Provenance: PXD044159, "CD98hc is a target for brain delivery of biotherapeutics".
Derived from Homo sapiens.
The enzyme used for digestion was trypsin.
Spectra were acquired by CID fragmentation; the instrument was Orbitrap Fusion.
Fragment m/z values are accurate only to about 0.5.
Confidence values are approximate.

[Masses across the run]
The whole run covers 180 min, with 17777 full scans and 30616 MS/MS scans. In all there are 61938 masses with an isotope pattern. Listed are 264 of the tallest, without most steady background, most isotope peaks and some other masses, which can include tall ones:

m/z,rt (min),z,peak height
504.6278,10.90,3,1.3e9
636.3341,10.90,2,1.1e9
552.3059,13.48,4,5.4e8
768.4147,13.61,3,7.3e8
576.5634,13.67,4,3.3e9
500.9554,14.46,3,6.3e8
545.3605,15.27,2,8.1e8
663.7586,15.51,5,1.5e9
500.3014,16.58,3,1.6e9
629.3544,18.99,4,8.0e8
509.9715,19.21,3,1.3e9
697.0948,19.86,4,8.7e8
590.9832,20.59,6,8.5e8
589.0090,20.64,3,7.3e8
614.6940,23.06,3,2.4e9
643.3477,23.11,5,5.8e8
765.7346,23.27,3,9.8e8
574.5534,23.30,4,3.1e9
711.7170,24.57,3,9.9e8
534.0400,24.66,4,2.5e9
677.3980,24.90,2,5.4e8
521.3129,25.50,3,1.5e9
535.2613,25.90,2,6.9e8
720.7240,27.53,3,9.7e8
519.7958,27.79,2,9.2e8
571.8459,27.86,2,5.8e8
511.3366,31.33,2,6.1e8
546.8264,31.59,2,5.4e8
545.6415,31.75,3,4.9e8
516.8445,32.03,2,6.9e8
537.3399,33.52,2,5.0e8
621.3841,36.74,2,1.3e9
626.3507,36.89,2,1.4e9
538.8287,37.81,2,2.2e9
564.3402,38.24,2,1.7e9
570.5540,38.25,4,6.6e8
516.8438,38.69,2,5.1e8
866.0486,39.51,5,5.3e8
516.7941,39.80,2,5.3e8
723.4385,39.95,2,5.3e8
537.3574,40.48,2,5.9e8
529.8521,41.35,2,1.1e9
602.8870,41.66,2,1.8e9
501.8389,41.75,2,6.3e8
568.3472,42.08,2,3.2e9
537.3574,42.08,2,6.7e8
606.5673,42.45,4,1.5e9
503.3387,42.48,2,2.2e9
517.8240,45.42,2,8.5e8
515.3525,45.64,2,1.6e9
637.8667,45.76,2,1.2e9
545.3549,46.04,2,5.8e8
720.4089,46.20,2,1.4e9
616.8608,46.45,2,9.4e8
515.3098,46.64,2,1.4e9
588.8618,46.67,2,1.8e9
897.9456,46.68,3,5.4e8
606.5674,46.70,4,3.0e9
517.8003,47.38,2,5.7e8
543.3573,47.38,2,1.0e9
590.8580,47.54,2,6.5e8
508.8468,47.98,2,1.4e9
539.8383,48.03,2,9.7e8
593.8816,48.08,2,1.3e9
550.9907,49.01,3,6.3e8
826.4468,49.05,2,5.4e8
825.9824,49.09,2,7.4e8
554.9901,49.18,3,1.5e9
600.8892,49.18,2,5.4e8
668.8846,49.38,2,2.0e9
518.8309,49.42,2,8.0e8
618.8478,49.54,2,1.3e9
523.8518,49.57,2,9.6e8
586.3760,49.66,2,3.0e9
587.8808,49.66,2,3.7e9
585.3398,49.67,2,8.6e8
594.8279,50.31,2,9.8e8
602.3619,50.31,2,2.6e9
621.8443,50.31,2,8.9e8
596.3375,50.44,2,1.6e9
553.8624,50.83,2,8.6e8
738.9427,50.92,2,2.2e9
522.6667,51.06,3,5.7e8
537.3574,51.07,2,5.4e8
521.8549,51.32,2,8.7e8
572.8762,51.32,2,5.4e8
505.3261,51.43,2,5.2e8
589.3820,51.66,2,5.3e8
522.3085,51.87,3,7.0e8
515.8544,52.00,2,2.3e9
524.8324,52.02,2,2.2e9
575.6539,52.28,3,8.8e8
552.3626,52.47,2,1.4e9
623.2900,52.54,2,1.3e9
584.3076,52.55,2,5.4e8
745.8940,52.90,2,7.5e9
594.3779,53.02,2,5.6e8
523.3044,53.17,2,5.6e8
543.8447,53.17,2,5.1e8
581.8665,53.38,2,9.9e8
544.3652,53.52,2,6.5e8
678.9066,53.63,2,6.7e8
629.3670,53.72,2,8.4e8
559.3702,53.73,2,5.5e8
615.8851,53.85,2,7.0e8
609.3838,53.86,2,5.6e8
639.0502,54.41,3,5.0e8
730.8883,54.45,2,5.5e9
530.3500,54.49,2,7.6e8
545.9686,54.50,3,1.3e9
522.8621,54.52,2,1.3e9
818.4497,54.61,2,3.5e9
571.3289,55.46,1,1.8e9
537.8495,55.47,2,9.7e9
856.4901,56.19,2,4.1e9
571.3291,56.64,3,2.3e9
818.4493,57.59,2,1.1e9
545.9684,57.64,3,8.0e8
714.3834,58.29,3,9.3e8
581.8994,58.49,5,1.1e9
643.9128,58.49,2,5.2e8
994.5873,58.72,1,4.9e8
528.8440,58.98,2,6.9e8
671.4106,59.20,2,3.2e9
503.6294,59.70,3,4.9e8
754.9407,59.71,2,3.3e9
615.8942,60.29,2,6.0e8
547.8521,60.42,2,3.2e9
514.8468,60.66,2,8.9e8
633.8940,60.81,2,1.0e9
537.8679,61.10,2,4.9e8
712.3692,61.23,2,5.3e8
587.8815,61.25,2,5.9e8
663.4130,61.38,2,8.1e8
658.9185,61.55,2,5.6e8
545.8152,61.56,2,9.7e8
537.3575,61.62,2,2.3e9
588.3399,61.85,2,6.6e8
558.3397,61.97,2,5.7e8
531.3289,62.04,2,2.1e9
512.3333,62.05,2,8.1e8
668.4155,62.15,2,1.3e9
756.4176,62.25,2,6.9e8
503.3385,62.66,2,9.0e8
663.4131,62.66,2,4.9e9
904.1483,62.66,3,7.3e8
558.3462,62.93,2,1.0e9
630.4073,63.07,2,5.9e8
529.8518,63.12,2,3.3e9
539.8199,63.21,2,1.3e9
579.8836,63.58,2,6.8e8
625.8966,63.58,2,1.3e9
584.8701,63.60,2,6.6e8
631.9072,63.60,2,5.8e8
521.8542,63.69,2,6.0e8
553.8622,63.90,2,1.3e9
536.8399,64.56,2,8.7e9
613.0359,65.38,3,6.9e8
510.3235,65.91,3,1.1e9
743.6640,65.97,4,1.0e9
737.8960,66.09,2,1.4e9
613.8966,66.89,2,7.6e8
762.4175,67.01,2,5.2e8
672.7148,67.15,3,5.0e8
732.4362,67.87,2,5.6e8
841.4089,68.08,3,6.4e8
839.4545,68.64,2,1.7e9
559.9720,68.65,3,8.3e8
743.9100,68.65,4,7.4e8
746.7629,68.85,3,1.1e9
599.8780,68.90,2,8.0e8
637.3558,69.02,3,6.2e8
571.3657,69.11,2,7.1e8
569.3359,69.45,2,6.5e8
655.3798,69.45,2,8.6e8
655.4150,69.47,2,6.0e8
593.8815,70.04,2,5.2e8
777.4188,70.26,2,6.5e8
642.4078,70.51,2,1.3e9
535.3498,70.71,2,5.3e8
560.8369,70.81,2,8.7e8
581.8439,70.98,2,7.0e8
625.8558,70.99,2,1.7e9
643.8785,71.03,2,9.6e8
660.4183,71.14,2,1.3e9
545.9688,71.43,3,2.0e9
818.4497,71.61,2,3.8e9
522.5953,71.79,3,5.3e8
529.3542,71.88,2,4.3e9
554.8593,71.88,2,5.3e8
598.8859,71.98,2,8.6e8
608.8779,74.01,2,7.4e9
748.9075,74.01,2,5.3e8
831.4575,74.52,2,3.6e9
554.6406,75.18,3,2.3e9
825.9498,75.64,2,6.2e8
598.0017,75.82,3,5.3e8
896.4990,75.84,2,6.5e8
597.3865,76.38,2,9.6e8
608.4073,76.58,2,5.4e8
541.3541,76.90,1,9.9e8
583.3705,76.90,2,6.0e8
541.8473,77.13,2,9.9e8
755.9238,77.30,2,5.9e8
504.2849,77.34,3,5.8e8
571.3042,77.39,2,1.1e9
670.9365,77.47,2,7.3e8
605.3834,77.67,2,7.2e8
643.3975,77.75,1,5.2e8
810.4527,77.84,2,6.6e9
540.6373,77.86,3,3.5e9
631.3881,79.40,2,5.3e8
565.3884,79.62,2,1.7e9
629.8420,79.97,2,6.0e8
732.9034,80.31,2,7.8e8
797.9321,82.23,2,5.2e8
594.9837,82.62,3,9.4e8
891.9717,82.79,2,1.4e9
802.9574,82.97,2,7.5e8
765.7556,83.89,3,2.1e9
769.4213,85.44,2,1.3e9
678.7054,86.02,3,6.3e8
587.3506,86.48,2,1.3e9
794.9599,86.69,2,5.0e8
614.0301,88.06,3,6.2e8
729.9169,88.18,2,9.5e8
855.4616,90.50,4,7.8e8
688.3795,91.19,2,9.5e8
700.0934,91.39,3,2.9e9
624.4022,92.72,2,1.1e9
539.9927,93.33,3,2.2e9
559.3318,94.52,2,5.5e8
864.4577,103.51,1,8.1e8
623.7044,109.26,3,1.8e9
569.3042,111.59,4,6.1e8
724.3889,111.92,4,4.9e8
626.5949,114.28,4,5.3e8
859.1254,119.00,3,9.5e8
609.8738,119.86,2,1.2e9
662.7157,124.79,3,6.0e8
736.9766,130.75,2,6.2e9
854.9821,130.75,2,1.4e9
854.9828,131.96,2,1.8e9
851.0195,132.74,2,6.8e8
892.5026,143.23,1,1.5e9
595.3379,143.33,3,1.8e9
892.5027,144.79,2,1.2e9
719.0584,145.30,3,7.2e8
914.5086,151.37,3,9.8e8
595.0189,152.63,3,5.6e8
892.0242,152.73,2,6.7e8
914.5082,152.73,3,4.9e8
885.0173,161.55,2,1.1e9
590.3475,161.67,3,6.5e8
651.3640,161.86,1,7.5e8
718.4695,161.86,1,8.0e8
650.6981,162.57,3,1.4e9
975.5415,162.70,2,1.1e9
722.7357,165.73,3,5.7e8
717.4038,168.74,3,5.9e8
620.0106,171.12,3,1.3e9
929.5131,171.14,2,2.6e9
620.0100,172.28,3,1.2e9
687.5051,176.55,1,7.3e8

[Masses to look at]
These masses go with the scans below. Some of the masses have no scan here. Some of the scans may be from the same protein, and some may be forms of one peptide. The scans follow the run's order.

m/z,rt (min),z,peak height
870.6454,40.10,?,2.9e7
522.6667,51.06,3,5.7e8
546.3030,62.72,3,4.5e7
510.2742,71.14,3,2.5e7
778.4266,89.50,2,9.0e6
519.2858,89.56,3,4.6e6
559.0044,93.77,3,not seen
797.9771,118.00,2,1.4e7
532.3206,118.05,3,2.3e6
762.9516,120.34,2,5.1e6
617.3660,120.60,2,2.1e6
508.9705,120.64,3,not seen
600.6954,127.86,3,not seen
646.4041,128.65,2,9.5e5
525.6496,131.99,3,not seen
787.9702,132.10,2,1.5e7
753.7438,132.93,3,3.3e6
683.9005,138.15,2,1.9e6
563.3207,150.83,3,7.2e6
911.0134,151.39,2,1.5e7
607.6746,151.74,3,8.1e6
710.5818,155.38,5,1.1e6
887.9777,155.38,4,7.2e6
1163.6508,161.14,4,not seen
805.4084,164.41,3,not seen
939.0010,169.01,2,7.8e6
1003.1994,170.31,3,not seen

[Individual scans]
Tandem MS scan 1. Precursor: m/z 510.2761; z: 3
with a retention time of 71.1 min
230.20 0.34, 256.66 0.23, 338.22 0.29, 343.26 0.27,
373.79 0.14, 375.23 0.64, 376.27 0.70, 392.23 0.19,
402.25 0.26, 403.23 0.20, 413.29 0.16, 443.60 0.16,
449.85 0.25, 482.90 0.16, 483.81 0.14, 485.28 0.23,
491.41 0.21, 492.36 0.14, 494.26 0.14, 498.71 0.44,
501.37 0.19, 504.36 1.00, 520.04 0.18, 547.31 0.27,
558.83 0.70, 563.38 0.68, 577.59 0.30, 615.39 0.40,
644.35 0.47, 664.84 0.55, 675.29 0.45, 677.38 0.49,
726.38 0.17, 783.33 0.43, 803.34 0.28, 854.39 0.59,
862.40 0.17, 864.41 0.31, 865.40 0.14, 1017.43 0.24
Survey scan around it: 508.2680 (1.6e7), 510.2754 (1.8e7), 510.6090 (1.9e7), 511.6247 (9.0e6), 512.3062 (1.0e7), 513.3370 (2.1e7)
Assignments: y3 +SLR at 375.23 | y4++ +H at 256.66 | y5 +Y at 675.29 | y5++ at 338.22 | y6++ +A at 373.79 | y7 +G at 803.34 | y7++ at 402.25 | b3 +[TMT6plex]-VSF at 563.38 | b4 +Y at 726.38 | b5 +G at 783.33 | b5++ at 392.23 | b6 +A at 854.39 | b7 +Y at 1017.43 | b8++ +H at 577.59 | y4-H2O at 494.26 | p-H2O+++ at 504.36
Best candidate: [TMT6plex]-VSFYGAYHSLR
Confidence: 99%
Source protein: Extracellular matrix protein 2 (ECM2, O94769)

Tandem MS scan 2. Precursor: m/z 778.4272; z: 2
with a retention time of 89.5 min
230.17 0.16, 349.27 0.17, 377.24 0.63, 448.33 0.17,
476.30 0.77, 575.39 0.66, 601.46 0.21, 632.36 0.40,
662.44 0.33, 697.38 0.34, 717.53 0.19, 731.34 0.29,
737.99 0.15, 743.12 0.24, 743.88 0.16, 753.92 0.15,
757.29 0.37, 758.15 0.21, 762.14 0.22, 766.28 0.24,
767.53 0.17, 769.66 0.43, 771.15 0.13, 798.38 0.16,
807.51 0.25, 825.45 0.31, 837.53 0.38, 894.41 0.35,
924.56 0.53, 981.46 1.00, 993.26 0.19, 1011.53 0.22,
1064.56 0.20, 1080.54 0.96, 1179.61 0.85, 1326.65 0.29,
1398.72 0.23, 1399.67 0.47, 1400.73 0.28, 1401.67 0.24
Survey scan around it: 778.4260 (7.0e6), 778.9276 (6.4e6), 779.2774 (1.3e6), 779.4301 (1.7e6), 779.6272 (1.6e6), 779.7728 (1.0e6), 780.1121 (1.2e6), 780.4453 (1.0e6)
Assignments: y6 at 632.36 | y7 +V at 731.34 | y8 +Y at 894.41 | y9 +S at 981.46 | y10 +V at 1080.54 | y11 +V at 1179.61 | b1 +[TMT6plex]-F at 377.24 | b2 +V at 476.30 | b3 +V at 575.39 | b4 +S at 662.44 | b5 +Y at 825.45 | b6 +V at 924.56 | b7 +S at 1011.53 | b5-H2O at 807.51 | b8-H2O at 1064.56 | a1 at 349.27 | a2 at 448.33 | p-H2O++ at 769.66
Best candidate: [TMT6plex]-FVVSYVSAGNQR
Confidence: 99%
Source protein: Tenascin-X (TNXB, P22105)

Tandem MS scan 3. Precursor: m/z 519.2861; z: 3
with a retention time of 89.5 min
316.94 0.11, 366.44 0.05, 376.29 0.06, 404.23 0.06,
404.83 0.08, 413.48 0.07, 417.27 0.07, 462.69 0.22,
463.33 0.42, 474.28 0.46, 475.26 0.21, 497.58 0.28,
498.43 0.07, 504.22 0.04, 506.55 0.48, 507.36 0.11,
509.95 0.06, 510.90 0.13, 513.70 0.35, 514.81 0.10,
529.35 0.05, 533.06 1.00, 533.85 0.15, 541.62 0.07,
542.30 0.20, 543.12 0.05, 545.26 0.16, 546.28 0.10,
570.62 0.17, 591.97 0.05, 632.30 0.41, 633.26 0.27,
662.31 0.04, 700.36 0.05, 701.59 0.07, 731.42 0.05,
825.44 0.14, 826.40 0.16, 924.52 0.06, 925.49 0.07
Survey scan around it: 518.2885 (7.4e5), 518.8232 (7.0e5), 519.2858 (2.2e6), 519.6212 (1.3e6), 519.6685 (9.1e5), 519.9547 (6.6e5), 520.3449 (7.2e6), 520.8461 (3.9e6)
The same neutral mass as scan 2, in a different charge state and at about the same time. The peaks in common include scan 2's b4, b5, b6, y6 and y7.
Assignments: y3 +NQR at 417.27 | y4 +G at 474.28 | y5 +A at 545.26 | y6 +S at 632.30 | y6++ at 316.94 | y7 +V at 731.42 | y7++ at 366.44 | b4 at 662.31 | b5 +Y at 825.44 | b6 +V at 924.52 | b6++ at 462.69 | b7++ +S at 506.55 | b8++ +A at 542.30 | b9++ +G at 570.62 | b8-H2O++ at 533.06 | p-H2O+++ at 513.70
Best candidate: [TMT6plex]-FVVSYVSAGNQR
Confidence: 99%
Source protein: Tenascin-X (TNXB, P22105)

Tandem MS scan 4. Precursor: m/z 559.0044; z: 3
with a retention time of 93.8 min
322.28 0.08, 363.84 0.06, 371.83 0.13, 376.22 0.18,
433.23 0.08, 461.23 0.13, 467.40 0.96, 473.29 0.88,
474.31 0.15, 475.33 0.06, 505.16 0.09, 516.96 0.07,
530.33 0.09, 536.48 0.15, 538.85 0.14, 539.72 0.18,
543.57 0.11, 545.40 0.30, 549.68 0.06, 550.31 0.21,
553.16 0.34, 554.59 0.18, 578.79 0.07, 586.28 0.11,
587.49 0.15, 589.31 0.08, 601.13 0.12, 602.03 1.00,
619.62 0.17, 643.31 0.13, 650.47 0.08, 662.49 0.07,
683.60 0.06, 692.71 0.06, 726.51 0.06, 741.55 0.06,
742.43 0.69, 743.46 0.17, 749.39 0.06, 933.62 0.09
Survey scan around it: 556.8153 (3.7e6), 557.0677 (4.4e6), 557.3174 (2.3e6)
Assignments: y1 +K[TMT6plex] at 376.22 | y2 +P at 473.29 | y3 +L at 586.28 | y4 +Y at 749.39 | y6 +PS at 933.62 | y6++ at 467.40 | y7++ +V at 516.96 | b3 +[TMT6plex]-LYH at 643.31 | b3++ at 322.28 | b4 +V at 742.43 | b4++ at 371.83 | b7++ +PSY at 545.40 | b8++ +L at 602.03 | b9++ +P at 650.47 | b7-H2O++ at 536.48 | p-H2O+++ at 553.16 | y2 iso1 at 474.31 | b4 iso1 at 743.46
Best candidate: [TMT6plex]-LYHVPSYLPK[TMT6plex]
Confidence: 99%
Source protein: Extracellular matrix protein 2 (ECM2, O94769)

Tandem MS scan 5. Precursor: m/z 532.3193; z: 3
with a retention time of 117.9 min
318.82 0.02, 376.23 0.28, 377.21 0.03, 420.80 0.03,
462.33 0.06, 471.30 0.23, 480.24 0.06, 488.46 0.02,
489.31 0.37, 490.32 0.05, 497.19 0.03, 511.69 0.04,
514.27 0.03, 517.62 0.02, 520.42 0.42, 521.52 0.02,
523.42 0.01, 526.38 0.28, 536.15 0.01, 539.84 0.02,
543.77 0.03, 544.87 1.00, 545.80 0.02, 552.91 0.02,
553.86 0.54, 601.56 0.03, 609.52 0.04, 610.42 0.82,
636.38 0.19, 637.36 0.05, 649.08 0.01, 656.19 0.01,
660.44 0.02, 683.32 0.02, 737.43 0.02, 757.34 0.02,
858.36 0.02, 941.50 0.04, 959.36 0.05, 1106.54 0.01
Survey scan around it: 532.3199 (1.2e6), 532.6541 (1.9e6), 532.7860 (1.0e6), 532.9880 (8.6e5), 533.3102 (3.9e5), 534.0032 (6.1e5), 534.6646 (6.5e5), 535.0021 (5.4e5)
Assignments: y1 +K[TMT6plex] at 376.23 | y2 +L at 489.31 | y3 +F at 636.38 | y4 +T at 737.43 | y7++ +TTT at 520.42 | b5 at 757.34 | b7 +TT at 959.36 | b7++ at 480.24 | b8 +F at 1106.54 | b8++ at 553.86 | b9++ +L at 610.42 | b6-H2O++ at 420.80 | b7-H2O at 941.50 | b8-H2O++ at 544.87 | y2-H2O or b7-H2O++ at 471.30 | p-H2O+++ at 526.38 | y1 iso1 at 377.21 | y2 iso1 at 490.32 | y3 iso1 at 637.36
Best candidate: [TMT6plex]-LDPTTTTFLK[TMT6plex]
Confidence: 99%
Source protein: Protein NDRG4 (NDRG4, Q9ULP0)

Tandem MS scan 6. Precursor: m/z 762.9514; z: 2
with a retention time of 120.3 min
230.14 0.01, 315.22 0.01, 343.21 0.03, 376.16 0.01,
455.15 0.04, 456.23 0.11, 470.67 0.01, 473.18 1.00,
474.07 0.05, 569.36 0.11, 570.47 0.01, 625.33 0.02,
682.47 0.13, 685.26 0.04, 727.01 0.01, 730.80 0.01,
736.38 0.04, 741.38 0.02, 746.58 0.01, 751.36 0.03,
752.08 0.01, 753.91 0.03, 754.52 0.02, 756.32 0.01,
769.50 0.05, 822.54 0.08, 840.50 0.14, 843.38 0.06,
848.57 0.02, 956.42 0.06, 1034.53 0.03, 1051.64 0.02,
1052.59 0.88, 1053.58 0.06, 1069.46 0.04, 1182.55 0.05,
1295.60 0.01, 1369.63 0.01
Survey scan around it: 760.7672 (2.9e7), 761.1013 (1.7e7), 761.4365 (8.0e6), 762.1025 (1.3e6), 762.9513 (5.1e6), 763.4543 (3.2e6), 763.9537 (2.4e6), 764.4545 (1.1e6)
Assignments: y3 +SNR at 376.16 | y4 +P at 473.18 | y6 +PD at 685.26 | y8 +SA at 843.38 | y9 +I at 956.42 | y10 +I at 1069.46 | y11 +L at 1182.55 | b1 +[TMT6plex]-L at 343.21 | b2 +L at 456.23 | b3 +I at 569.36 | b4 +I at 682.47 | b5 +S at 769.50 | b6 +A at 840.50 | b8 +PD at 1052.59 | y4-H2O at 455.15 | y10-H2O at 1051.64 | b5-H2O at 751.36 | b6-H2O at 822.54 | b8-H2O at 1034.53 | a1 at 315.22 | p-H2O++ at 753.91 | y4 iso1 at 474.07 | b3 iso1 at 570.47 | b8 iso1 at 1053.58
Best candidate: [TMT6plex]-LLIISAPDPSNR
Confidence: 99%
Source protein: Sushi repeat-containing protein SRPX2 (SRPX2, O60687)

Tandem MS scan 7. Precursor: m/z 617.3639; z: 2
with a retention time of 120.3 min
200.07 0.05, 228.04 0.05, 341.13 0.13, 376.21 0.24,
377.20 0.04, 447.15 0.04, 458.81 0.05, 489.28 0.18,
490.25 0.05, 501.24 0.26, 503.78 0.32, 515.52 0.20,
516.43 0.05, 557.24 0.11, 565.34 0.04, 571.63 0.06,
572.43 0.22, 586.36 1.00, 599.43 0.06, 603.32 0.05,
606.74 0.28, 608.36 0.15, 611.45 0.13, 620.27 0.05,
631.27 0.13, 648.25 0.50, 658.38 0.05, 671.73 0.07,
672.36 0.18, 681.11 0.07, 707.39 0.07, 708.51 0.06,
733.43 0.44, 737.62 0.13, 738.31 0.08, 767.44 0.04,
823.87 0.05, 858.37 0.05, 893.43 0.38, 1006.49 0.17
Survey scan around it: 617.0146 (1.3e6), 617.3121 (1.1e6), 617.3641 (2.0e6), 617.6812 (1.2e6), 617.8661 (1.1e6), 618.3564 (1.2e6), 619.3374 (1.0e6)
Assignments: y1 +K[TMT6plex] at 376.21 | y2 +I at 489.28 | y3 +P at 586.36 | y4 +F at 733.43 | y5 +C[Carbamidomethyl] at 893.43 | y5++ at 447.15 | y6 +L at 1006.49 | y6++ at 503.78 | b2 +NI at 228.04 | b3 +L at 341.13 | b4 +C[Carbamidomethyl] at 501.24 | b5 +F at 648.25 | b7 +PI at 858.37 | b5-NH3 at 631.27 | a2 at 200.07 | a5 at 620.27 | p-H2O++ at 608.36 | y1 iso1 at 377.20 | y2 iso1 at 490.25
Best candidate: NILC[Carbamidomethyl]FPIK[TMT6plex]
Confidence: 99%
Source protein: cGMP-dependent 3',5'-cyclic phosphodiesterase (PDE2A, O00408)

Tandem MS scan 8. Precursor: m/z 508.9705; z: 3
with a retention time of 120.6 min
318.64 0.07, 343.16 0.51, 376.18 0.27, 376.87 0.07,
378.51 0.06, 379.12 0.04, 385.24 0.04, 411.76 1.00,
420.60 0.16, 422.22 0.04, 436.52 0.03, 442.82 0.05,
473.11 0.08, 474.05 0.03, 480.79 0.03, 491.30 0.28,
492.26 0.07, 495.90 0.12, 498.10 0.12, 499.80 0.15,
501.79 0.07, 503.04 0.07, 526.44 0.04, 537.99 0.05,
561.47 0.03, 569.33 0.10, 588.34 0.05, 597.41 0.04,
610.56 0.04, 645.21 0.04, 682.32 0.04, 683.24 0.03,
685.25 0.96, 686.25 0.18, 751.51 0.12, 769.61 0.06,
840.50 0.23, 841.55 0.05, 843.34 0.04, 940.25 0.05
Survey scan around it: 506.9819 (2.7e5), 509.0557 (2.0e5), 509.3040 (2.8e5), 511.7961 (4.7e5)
Same neutral mass as scan 6, in a different charge state and at about the same time. Recurring here: scan 6's b3, b5, b6, y3, y4, y6 and y8.
Assignments: y3 +SNR at 376.18 | y4 +P at 473.11 | y5 +D at 588.34 | y6 +P at 685.25 | y8 +SA at 843.34 | y8++ at 422.22 | b3 +[TMT6plex]-LLI at 569.33 | b5 +IS at 769.61 | b6 +A at 840.50 | b6++ at 420.60 | b5-H2O at 751.51 | b6-H2O++ at 411.76 | b1 or y6++ at 343.16 | y4 iso1 at 474.05 | y6 iso1 at 686.25 | b6 iso1 at 841.55
Best candidate: [TMT6plex]-LLIISAPDPSNR
Confidence: 98%
Source protein: Sushi repeat-containing protein SRPX2 (SRPX2, O60687)

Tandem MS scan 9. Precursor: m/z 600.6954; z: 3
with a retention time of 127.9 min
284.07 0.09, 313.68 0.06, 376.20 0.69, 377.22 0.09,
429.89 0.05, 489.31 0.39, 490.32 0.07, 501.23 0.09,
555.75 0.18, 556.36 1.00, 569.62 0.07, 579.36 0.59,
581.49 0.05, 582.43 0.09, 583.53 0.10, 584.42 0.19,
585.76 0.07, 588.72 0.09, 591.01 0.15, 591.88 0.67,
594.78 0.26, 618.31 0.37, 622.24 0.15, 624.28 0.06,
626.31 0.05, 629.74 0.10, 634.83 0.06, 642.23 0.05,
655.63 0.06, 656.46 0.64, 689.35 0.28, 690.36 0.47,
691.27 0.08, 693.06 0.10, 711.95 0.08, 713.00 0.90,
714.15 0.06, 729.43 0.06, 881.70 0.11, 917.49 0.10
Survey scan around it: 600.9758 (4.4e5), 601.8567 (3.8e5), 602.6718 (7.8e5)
Assignments: y1 +K[TMT6plex] at 376.20 | y2 +L at 489.31 | y3 +E at 618.31 | y4 +A at 689.35 | y8++ at 555.75 | y11++ +TM[Oxidation]V at 729.43 | b4 at 690.36 | b9++ at 591.88 | b10++ +E at 656.46 | b11++ +L at 713.00 | p-H2O+++ at 594.78 | y1 iso1 at 377.22 | y2 iso1 at 490.32 | b4 iso1 at 691.27
Best candidate: [TMT6plex]-LTM[Oxidation]VPPNIAELK[TMT6plex]
Confidence: 99%
Source protein: Ras suppressor protein 1 (RSU1, Q15404)

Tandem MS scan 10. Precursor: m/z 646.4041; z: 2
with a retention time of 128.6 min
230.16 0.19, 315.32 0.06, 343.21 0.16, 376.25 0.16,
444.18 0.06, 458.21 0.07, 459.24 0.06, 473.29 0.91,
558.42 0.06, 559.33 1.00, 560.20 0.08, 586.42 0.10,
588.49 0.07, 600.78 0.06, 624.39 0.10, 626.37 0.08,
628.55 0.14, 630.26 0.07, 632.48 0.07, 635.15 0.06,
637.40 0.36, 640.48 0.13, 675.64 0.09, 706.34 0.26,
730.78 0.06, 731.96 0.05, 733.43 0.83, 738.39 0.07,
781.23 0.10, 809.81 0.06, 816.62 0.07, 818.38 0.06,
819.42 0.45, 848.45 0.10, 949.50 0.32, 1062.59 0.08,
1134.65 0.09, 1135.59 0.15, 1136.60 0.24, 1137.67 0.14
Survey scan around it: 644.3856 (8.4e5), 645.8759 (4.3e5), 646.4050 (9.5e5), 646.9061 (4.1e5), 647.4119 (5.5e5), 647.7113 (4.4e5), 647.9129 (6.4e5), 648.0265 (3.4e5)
Assignments: y1 +K[TMT6plex] at 376.25 | y2 +P at 473.29 | y3 +L at 586.42 | y4 +F at 733.43 | y5 +D at 848.45 | y6 +T at 949.50 | b1 +[TMT6plex]-L at 343.21 | b2 +T at 444.18 | b3 +D at 559.33 | b4 +F at 706.34 | b5 +L at 819.42 | a1 at 315.32 | p-H2O++ at 637.40 | b3 iso1 at 560.20
Best candidate: [TMT6plex]-LTDFLPK[TMT6plex]
Confidence: 99%
Source protein: Ubiquitin carboxyl-terminal hydrolase 25 (USP25, Q9UHP3)

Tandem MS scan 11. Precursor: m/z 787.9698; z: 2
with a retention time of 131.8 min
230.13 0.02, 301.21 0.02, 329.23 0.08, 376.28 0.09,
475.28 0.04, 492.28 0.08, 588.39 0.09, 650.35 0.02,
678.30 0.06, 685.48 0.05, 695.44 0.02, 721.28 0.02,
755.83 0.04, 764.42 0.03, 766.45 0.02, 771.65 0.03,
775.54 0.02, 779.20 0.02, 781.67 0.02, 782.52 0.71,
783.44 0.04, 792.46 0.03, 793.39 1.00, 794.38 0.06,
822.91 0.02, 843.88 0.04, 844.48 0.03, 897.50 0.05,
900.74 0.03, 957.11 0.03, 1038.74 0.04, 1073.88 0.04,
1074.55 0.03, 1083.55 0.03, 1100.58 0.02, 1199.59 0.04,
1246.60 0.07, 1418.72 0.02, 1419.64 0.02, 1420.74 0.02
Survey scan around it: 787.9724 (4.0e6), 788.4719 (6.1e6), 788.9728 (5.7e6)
Assignments: y1 +K[TMT6plex] at 376.28 | y2 +V at 475.28 | y3 +L at 588.39 | y4 +P at 685.48 | y5 +P at 782.52 | y6 +D at 897.50 | y8 +YW at 1246.60 | b1 +[TMT6plex]-V at 329.23 | b2 +Y at 492.28 | b3 +W at 678.30 | b4 +D at 793.39 | b7 +PPL at 1100.58 | b8 +V at 1199.59 | y5-H2O at 764.42 | a1 at 301.21 | a3 at 650.35 | y5 iso1 at 783.44 | b4 iso1 at 794.38
Best candidate: [TMT6plex]-VYWDPPLVK[TMT6plex]
Confidence: 99%
Source protein: Sushi repeat-containing protein SRPX2 (SRPX2, O60687)

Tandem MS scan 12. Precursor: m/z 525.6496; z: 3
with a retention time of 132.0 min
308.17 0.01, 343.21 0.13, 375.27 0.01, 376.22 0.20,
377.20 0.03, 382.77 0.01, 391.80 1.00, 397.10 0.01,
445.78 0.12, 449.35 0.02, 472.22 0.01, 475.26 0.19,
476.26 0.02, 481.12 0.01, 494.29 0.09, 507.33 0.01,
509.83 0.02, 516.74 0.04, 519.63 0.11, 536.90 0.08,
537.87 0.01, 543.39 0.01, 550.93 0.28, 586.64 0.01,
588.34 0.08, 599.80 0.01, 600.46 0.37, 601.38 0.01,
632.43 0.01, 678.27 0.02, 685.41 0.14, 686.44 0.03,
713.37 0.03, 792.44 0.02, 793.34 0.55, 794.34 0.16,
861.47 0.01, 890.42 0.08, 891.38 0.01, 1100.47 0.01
Same neutral mass as scan 11, in a different charge state and at about the same time. The peaks in common include scan 11's b4, y1, y2, y3 and y4.
Assignments: y1 +K[TMT6plex] at 376.22 | y2 +V at 475.26 | y3 +L at 588.34 | y4 +P at 685.41 | y4++ at 343.21 | y5++ +P at 391.80 | b4 at 793.34 | b5 +P at 890.42 | b5++ at 445.78 | b6++ +P at 494.29 | b7++ +L at 550.93 | b8++ +V at 600.46 | p-H2O+++ at 519.63 | y1 iso1 at 377.20 | y2 iso1 at 476.26 | y4 iso1 at 686.44 | b4 iso1 at 794.34 | b5 iso1 at 891.38
Best candidate: [TMT6plex]-VYWDPPLVK[TMT6plex]
Confidence: 99%
Source protein: Sushi repeat-containing protein SRPX2 (SRPX2, O60687)

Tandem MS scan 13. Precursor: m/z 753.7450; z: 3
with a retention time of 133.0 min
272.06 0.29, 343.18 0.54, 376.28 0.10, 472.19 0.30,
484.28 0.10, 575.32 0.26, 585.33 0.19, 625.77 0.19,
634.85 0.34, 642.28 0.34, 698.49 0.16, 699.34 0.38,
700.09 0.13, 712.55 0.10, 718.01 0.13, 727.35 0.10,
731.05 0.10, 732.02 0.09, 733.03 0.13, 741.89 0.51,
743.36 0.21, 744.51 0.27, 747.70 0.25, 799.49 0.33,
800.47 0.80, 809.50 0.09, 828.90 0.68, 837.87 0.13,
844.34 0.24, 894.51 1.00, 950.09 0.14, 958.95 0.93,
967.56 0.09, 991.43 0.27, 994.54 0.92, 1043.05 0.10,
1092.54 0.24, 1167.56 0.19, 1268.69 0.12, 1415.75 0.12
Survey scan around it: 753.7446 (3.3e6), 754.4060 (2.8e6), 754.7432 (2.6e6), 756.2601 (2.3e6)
Assignments: y2 +PR at 272.06 | y3 +A at 343.18 | y4 +E at 472.19 | y5 +L at 585.33 | y6 +G at 642.28 | y7 +T at 743.36 | y8 +T at 844.34 | y9 +F at 991.43 | y10 +T at 1092.54 | y14++ at 731.05 | b6 at 799.49 | b8 +PA at 967.56 | b8++ at 484.28 | b10 +SI at 1167.56 | b11 +T at 1268.69 | b11++ at 634.85 | b12 +F at 1415.75 | b14++ +TT at 809.50 | b15++ +G at 837.87 | b16++ +L at 894.51 | b17++ +E at 958.95 | b18++ +A at 994.54 | b19++ +P at 1043.05 | b10-H2O++ at 575.32 | b11-H2O++ at 625.77 | b12-H2O++ at 699.34 | b14-H2O++ at 800.47 | b15-H2O++ at 828.90 | b17-H2O++ at 950.09 | p-H2O+++ at 747.70
Best candidate: [TMT6plex]-GPNLTSPASITFTTGLEAPR
Confidence: 99%
Source protein: Tenascin-X (TNXB, P22105)

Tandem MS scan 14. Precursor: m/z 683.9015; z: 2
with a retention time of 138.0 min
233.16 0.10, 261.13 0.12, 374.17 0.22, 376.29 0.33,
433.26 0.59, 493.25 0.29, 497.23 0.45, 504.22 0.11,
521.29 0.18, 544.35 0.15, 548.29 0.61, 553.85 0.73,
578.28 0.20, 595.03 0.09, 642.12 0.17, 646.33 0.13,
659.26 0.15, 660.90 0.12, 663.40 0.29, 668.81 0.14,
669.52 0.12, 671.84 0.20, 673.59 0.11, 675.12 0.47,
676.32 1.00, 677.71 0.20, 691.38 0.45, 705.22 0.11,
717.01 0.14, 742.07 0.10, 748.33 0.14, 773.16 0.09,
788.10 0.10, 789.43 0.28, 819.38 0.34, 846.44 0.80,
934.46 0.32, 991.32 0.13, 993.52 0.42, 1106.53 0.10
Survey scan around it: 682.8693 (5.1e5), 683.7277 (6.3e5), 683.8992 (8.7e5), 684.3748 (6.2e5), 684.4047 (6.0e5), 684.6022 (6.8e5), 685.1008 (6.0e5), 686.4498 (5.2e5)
Assignments: y1 +K[TMT6plex] at 376.29 | y2 +G at 433.26 | y3 +D at 548.29 | y4 +Q at 676.32 | y5 +I at 789.43 | y6 +G at 846.44 | y7 +F at 993.52 | y7++ at 497.23 | y8 +L at 1106.53 | y8++ at 553.85 | b2 +FL at 261.13 | b3 +L at 374.17 | b4 +F at 521.29 | b5 +G at 578.28 | b6 +I at 691.38 | b7 +Q at 819.38 | b8 +D at 934.46 | y4-NH3 at 659.26 | b4-NH3 at 504.22 | a2 at 233.16 | a4 at 493.25 | a6 at 663.40 | p-H2O++ at 675.12
Best candidate: FLLFGIQDGK[TMT6plex]
Confidence: 99%
Source protein: Tenascin-X (TNXB, P22105)

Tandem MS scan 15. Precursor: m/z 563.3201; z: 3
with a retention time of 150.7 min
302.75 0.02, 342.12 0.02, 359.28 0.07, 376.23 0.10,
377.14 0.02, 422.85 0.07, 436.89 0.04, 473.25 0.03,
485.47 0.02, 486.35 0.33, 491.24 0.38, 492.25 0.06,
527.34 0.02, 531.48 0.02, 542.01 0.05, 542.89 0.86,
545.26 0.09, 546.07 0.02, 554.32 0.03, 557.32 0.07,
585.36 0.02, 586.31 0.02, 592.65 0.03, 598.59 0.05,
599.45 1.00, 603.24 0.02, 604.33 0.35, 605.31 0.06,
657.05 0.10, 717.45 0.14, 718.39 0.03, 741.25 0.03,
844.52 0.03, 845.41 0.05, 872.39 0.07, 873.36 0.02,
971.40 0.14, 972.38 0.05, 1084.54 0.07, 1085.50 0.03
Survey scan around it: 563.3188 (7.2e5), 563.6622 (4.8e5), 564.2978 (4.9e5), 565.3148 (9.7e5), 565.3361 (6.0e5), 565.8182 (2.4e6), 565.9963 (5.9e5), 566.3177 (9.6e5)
Assignments: y1 +K[TMT6plex] at 376.23 | y2 +D at 491.24 | y3 +I at 604.33 | y3++ at 302.75 | y4 +L at 717.45 | b4 at 741.25 | b5 +M at 872.39 | b5++ at 436.89 | b6 +V at 971.40 | b6++ at 486.35 | b7 +L at 1084.54 | b7++ at 542.89 | b8++ +I at 599.45 | b9++ +D at 657.05 | y2-H2O at 473.25 | y3-H2O at 586.31 | p-H2O+++ at 557.32 | y1 iso1 at 377.14 | y2 iso1 at 492.25 | y3 iso1 at 605.31 | y4 iso1 at 718.39 | b5 iso1 at 873.36 | b6 iso1 at 972.38 | b7 iso1 at 1085.50
Best candidate: [TMT6plex]-SYFNMVLIDK[TMT6plex]
Confidence: 99%
Source protein: Sushi repeat-containing protein SRPX2 (SRPX2, O60687)

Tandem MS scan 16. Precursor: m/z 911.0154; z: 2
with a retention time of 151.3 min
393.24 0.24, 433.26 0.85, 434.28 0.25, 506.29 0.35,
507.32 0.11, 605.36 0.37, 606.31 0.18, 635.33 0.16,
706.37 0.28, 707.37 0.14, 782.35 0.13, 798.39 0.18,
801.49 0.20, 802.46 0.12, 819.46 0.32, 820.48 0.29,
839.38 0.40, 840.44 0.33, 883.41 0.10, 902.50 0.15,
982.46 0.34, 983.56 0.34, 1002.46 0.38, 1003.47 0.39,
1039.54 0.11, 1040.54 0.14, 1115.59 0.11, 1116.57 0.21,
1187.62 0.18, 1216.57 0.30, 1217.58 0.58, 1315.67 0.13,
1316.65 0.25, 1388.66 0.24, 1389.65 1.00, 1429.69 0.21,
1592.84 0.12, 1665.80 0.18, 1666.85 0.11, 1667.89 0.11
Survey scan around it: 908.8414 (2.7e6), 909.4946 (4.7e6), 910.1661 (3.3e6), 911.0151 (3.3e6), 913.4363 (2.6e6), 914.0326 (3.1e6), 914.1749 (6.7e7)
Assignments: y2 +GK[TMT6plex] at 433.26 | y4 +SD at 635.33 | y5 +F at 782.35 | y6 +G at 839.38 | y7 +Y at 1002.46 | y8 +L at 1115.59 | y9 +T at 1216.57 | y10 +V at 1315.67 | b1 +[TMT6plex]-Y at 393.24 | b2 +L at 506.29 | b3 +V at 605.36 | b4 +T at 706.37 | b5 +L at 819.46 | b6 +Y at 982.46 | b7 +G at 1039.54 | b10 +FSD at 1388.66 | b5-H2O at 801.49 | y2 iso1 at 434.28 | b2 iso1 at 507.32 | b3 iso1 at 606.31 | b4 iso1 at 707.37 | b5-H2O iso1 at 802.46
Best candidate: [TMT6plex]-YLVTLYGFSDGK[TMT6plex]
Confidence: 99%
Source protein: Tenascin-X (TNXB, P22105)

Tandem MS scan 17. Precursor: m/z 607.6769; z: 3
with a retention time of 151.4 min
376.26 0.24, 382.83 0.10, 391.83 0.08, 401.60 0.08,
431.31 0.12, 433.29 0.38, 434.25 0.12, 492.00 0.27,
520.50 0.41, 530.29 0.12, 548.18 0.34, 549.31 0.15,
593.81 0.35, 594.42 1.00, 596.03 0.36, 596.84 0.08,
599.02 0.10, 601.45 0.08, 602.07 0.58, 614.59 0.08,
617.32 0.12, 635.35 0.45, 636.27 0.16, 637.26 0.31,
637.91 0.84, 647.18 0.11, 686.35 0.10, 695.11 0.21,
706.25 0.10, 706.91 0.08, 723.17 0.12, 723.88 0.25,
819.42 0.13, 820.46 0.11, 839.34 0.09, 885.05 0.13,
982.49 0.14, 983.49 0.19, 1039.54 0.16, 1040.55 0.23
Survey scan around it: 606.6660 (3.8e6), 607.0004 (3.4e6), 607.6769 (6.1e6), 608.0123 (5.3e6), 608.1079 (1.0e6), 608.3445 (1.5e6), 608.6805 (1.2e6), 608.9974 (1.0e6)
Same neutral mass as scan 16, in a different charge state and at about the same time. Recurring here: scan 16's b5, b6, b7, y2, y4 and y6.
Assignments: y1 +K[TMT6plex] at 376.26 | y2 +G at 433.29 | y3 +D at 548.18 | y4 +S at 635.35 | y5++ +F at 391.83 | y6 +G at 839.34 | b5 at 819.42 | b6 +Y at 982.49 | b6++ at 492.00 | b7 +G at 1039.54 | b7++ at 520.50 | b8++ +F at 593.81 | b9++ +S at 637.26 | b10++ +D at 695.11 | b11++ +G at 723.88 | y3-H2O at 530.29 | y4-H2O at 617.32 | y2 iso1 at 434.25 | y3 iso1 at 549.31 | y4 iso1 at 636.27
Best candidate: [TMT6plex]-YLVTLYGFSDGK[TMT6plex]
Confidence: 99%
Source protein: Tenascin-X (TNXB, P22105)

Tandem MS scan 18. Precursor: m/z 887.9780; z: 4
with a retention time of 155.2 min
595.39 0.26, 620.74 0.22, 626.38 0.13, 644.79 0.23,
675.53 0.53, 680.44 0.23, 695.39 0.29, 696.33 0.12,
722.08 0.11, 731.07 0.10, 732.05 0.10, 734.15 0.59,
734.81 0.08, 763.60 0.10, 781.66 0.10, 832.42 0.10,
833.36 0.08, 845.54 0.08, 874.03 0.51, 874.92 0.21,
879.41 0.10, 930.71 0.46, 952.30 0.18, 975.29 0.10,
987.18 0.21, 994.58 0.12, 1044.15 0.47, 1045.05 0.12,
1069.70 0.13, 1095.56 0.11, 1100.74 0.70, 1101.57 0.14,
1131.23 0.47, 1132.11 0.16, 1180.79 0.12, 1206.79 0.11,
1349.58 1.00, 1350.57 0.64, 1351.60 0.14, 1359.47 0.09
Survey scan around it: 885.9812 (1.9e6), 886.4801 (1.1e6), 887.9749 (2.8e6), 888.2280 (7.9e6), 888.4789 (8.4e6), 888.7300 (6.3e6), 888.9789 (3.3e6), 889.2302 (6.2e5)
Assignments: y5 at 695.39 | y6 +H at 832.42 | y11 at 1349.58 | y11++ at 675.53 | y12++ +I at 732.05 | y14++ +LN at 845.54 | y17++ +GQI at 994.58 | y19++ +TT at 1095.56 | y20++ +A at 1131.23 | y21++ +V at 1180.79 | y27+++ at 975.29 | y30+++ +PAD at 1069.70 | b4 at 626.38 | b10++ at 595.39 | b12++ +VA at 680.44 | b16++ at 874.03 | b17++ +I at 930.71 | b18++ +L at 987.18 | b19++ +N at 1044.15 | b20++ +I at 1100.74 | b22++ +PD at 1206.79 | b25++ +AYA at 1359.47 | b26+++ +H at 952.30 | b11++ or y16+++ at 644.79 | b13++ or y19+++ at 731.07 | b14++ or y21-H2O+++ at 781.66 | y5 iso1 at 696.33 | y11 iso1 at 1350.57
Best candidate: [TMT6plex]-IPADQGIAGHVATTGQILNIPDAYAHPLFYR
Confidence: 99%
Source protein: cGMP-dependent 3',5'-cyclic phosphodiesterase (PDE2A, O00408)

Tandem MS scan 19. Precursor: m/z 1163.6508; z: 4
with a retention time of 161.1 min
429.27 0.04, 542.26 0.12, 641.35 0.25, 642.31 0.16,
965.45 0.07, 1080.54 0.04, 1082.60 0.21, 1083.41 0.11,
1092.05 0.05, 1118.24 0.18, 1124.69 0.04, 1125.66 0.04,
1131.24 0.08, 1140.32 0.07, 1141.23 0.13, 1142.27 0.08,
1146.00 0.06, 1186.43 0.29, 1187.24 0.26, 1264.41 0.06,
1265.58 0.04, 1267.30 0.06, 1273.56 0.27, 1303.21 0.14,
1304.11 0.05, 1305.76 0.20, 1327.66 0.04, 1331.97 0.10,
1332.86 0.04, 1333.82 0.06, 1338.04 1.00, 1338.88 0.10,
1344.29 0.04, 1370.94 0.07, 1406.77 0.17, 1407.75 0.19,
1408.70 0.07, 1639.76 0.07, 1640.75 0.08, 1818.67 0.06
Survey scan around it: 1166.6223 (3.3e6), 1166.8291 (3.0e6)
Assignments: y10 at 1406.77 | y18++ at 1186.43 | y20++ +GV at 1264.41 | b2 +[TMT6plex]-QA at 429.27 | b3 +L at 542.26 | b4 +V at 641.35
Best candidate: [TMT6plex]-QALVPPPPPGTPYELSLHGVPPGGK[TMT6plex]PSDPIIYQGIMDK[TMT6plex] selected as M+1
Confidence: 60%
Source protein: Tenascin-X (TNXB, P22105), if the peptide is right

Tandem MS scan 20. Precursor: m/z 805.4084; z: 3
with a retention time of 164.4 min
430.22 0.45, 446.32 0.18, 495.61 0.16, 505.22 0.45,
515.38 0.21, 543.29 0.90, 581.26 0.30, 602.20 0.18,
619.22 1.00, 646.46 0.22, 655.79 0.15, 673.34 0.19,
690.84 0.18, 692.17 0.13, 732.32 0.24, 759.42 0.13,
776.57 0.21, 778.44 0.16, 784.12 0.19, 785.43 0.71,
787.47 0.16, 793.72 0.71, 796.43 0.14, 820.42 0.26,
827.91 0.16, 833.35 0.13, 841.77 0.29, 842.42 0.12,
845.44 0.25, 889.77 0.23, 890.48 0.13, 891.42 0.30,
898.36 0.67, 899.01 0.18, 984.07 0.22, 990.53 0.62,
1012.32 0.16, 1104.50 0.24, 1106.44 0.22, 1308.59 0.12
Assignments: y5 at 505.22 | y6 +N at 619.22 | y7 +I at 732.32 | y8 +L at 845.44 | y10 +NM[Oxidation] at 1106.44 | y12++ +GF at 655.79 | b5 at 673.34 | b6 +F at 820.42 | b7 +A at 891.42 | b7++ at 446.32 | b8 +V at 990.53 | b9 +N at 1104.50 | b10++ +G at 581.26 | b11 +F at 1308.59 | b13++ +NM[Oxidation] at 785.43 | b14++ +L at 841.77 | b15++ +I at 898.36 | b17++ +NG at 984.07 | b18++ +G at 1012.32 | y6-NH3 at 602.20 | b13-H2O++ at 776.57
Best candidate: [TMT6plex]-GDSALFAVNGFNM[Oxidation]LINGGSER
Confidence: 90%
Source protein: Microtubule-associated protein 1B (MAP1B, P46821)

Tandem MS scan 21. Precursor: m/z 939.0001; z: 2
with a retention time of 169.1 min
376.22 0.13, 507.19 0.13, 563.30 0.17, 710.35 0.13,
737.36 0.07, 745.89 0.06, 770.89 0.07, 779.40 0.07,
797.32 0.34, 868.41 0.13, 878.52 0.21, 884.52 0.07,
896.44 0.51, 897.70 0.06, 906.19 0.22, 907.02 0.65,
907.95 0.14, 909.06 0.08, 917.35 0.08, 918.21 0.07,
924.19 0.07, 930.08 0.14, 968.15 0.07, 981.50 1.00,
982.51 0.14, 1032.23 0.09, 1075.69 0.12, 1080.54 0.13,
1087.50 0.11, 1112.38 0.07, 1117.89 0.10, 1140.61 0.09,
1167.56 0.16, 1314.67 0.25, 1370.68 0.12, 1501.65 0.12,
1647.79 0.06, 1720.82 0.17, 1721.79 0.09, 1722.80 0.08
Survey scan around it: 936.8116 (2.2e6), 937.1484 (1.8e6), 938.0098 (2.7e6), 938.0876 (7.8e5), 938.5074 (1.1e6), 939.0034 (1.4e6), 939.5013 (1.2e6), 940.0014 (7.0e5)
Assignments: y1 +K[TMT6plex] at 376.22 | y2 +M at 507.19 | y4 +TE at 737.36 | y5 +F at 884.52 | y6 +P at 981.50 | y7 +V at 1080.54 | y8 +S at 1167.56 | y9 +F at 1314.67 | b3 +[TMT6plex]-GFE at 563.30 | b4 +F at 710.35 | b5 +S at 797.32 | b6 +V at 896.44 | b8 +PF at 1140.61 | b10 +TE at 1370.68 | b11 +M at 1501.65 | b5-H2O at 779.40 | b6-H2O at 878.52 | a6 at 868.41 | p-H2O++ at 930.08 | y6 iso1 at 982.51
Best candidate: [TMT6plex]-GFEFSVPFTEMK[TMT6plex]
Confidence: 99%
Source protein: Tenascin-X (TNXB, P22105)

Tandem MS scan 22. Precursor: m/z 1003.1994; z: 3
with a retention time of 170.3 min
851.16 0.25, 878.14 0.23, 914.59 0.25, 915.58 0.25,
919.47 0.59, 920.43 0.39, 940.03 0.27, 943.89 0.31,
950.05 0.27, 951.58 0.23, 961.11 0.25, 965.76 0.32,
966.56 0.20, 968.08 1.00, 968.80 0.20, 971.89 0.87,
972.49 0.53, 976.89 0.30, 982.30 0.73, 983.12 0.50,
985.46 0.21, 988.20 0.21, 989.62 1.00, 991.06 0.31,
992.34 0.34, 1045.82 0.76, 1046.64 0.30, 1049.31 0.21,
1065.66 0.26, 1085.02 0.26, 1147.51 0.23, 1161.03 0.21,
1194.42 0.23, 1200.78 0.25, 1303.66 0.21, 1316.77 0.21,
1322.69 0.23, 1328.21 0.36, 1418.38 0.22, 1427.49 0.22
Assignments: no ion series assigned
Best candidate: not identified

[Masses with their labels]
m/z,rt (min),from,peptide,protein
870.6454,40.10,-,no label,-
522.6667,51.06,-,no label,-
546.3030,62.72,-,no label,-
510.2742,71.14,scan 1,[TMT6plex]-VSFYGAYHSLR,ECM2
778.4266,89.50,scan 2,[TMT6plex]-FVVSYVSAGNQR,TNXB
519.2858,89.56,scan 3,[TMT6plex]-FVVSYVSAGNQR,TNXB
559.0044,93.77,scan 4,[TMT6plex]-LYHVPSYLPK[TMT6plex],ECM2
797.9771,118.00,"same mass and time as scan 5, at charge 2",[TMT6plex]-LDPTTTTFLK[TMT6plex],NDRG4
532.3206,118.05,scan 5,[TMT6plex]-LDPTTTTFLK[TMT6plex],NDRG4
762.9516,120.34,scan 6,[TMT6plex]-LLIISAPDPSNR,SRPX2
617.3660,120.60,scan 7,NILC[Carbamidomethyl]FPIK[TMT6plex],PDE2A
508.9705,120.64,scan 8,[TMT6plex]-LLIISAPDPSNR,SRPX2
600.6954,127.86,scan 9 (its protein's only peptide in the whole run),[TMT6plex]-LTM[Oxidation]VPPNIAELK[TMT6plex],RSU1 (rests on one peptide)
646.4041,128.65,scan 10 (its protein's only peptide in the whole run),[TMT6plex]-LTDFLPK[TMT6plex],USP25 (rests on one peptide)
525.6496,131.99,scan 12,[TMT6plex]-VYWDPPLVK[TMT6plex],SRPX2
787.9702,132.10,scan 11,[TMT6plex]-VYWDPPLVK[TMT6plex],SRPX2
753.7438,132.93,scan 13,[TMT6plex]-GPNLTSPASITFTTGLEAPR,TNXB
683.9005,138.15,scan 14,FLLFGIQDGK[TMT6plex],TNXB
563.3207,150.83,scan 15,[TMT6plex]-SYFNMVLIDK[TMT6plex],SRPX2
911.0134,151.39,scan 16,[TMT6plex]-YLVTLYGFSDGK[TMT6plex],TNXB
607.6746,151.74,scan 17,[TMT6plex]-YLVTLYGFSDGK[TMT6plex],TNXB
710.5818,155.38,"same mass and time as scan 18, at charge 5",[TMT6plex]-IPADQGIAGHVATTGQILNIPDAYAHPLFYR,PDE2A
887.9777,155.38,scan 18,[TMT6plex]-IPADQGIAGHVATTGQILNIPDAYAHPLFYR,PDE2A
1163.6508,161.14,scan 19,[TMT6plex]-QALVPPPPPGTPYELSLHGVPPGGK[TMT6plex]PSDPIIYQGIMDK[TMT6plex] selected as M+1 (uncertain),"TNXB, if the peptide is right"
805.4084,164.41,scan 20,[TMT6plex]-GDSALFAVNGFNM[Oxidation]LINGGSER,MAP1B
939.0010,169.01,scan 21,[TMT6plex]-GFEFSVPFTEMK[TMT6plex],TNXB
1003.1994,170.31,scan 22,no label,-

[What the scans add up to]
- Scans 1 and 4: 2 peptides of Extracellular matrix protein 2 (ECM2, O94769). These scans cover residues 547-556 and 601-611 of its 699 residues.
- Scans 2, 3, 13, 14, 16, 17 and 21: 5 peptides of Tenascin-X (TNXB, P22105). These scans cover residues 870-881, 1643-1652, 1945-1956, 3918-3937 and 4220-4231 of its 4244 residues. Scan 19 may belong here too.
- Scans 6, 8, 11, 12 and 15: 3 peptides of Sushi repeat-containing protein SRPX2 (SRPX2, O60687). These scans cover residues 203-211, 344-355 and 414-423 of its 465 residues.
- Scans 7 and 18: 2 peptides of cGMP-dependent 3',5'-cyclic phosphodiesterase (PDE2A, O00408). These scans cover residues 459-489 and 501-508 of its 941 residues.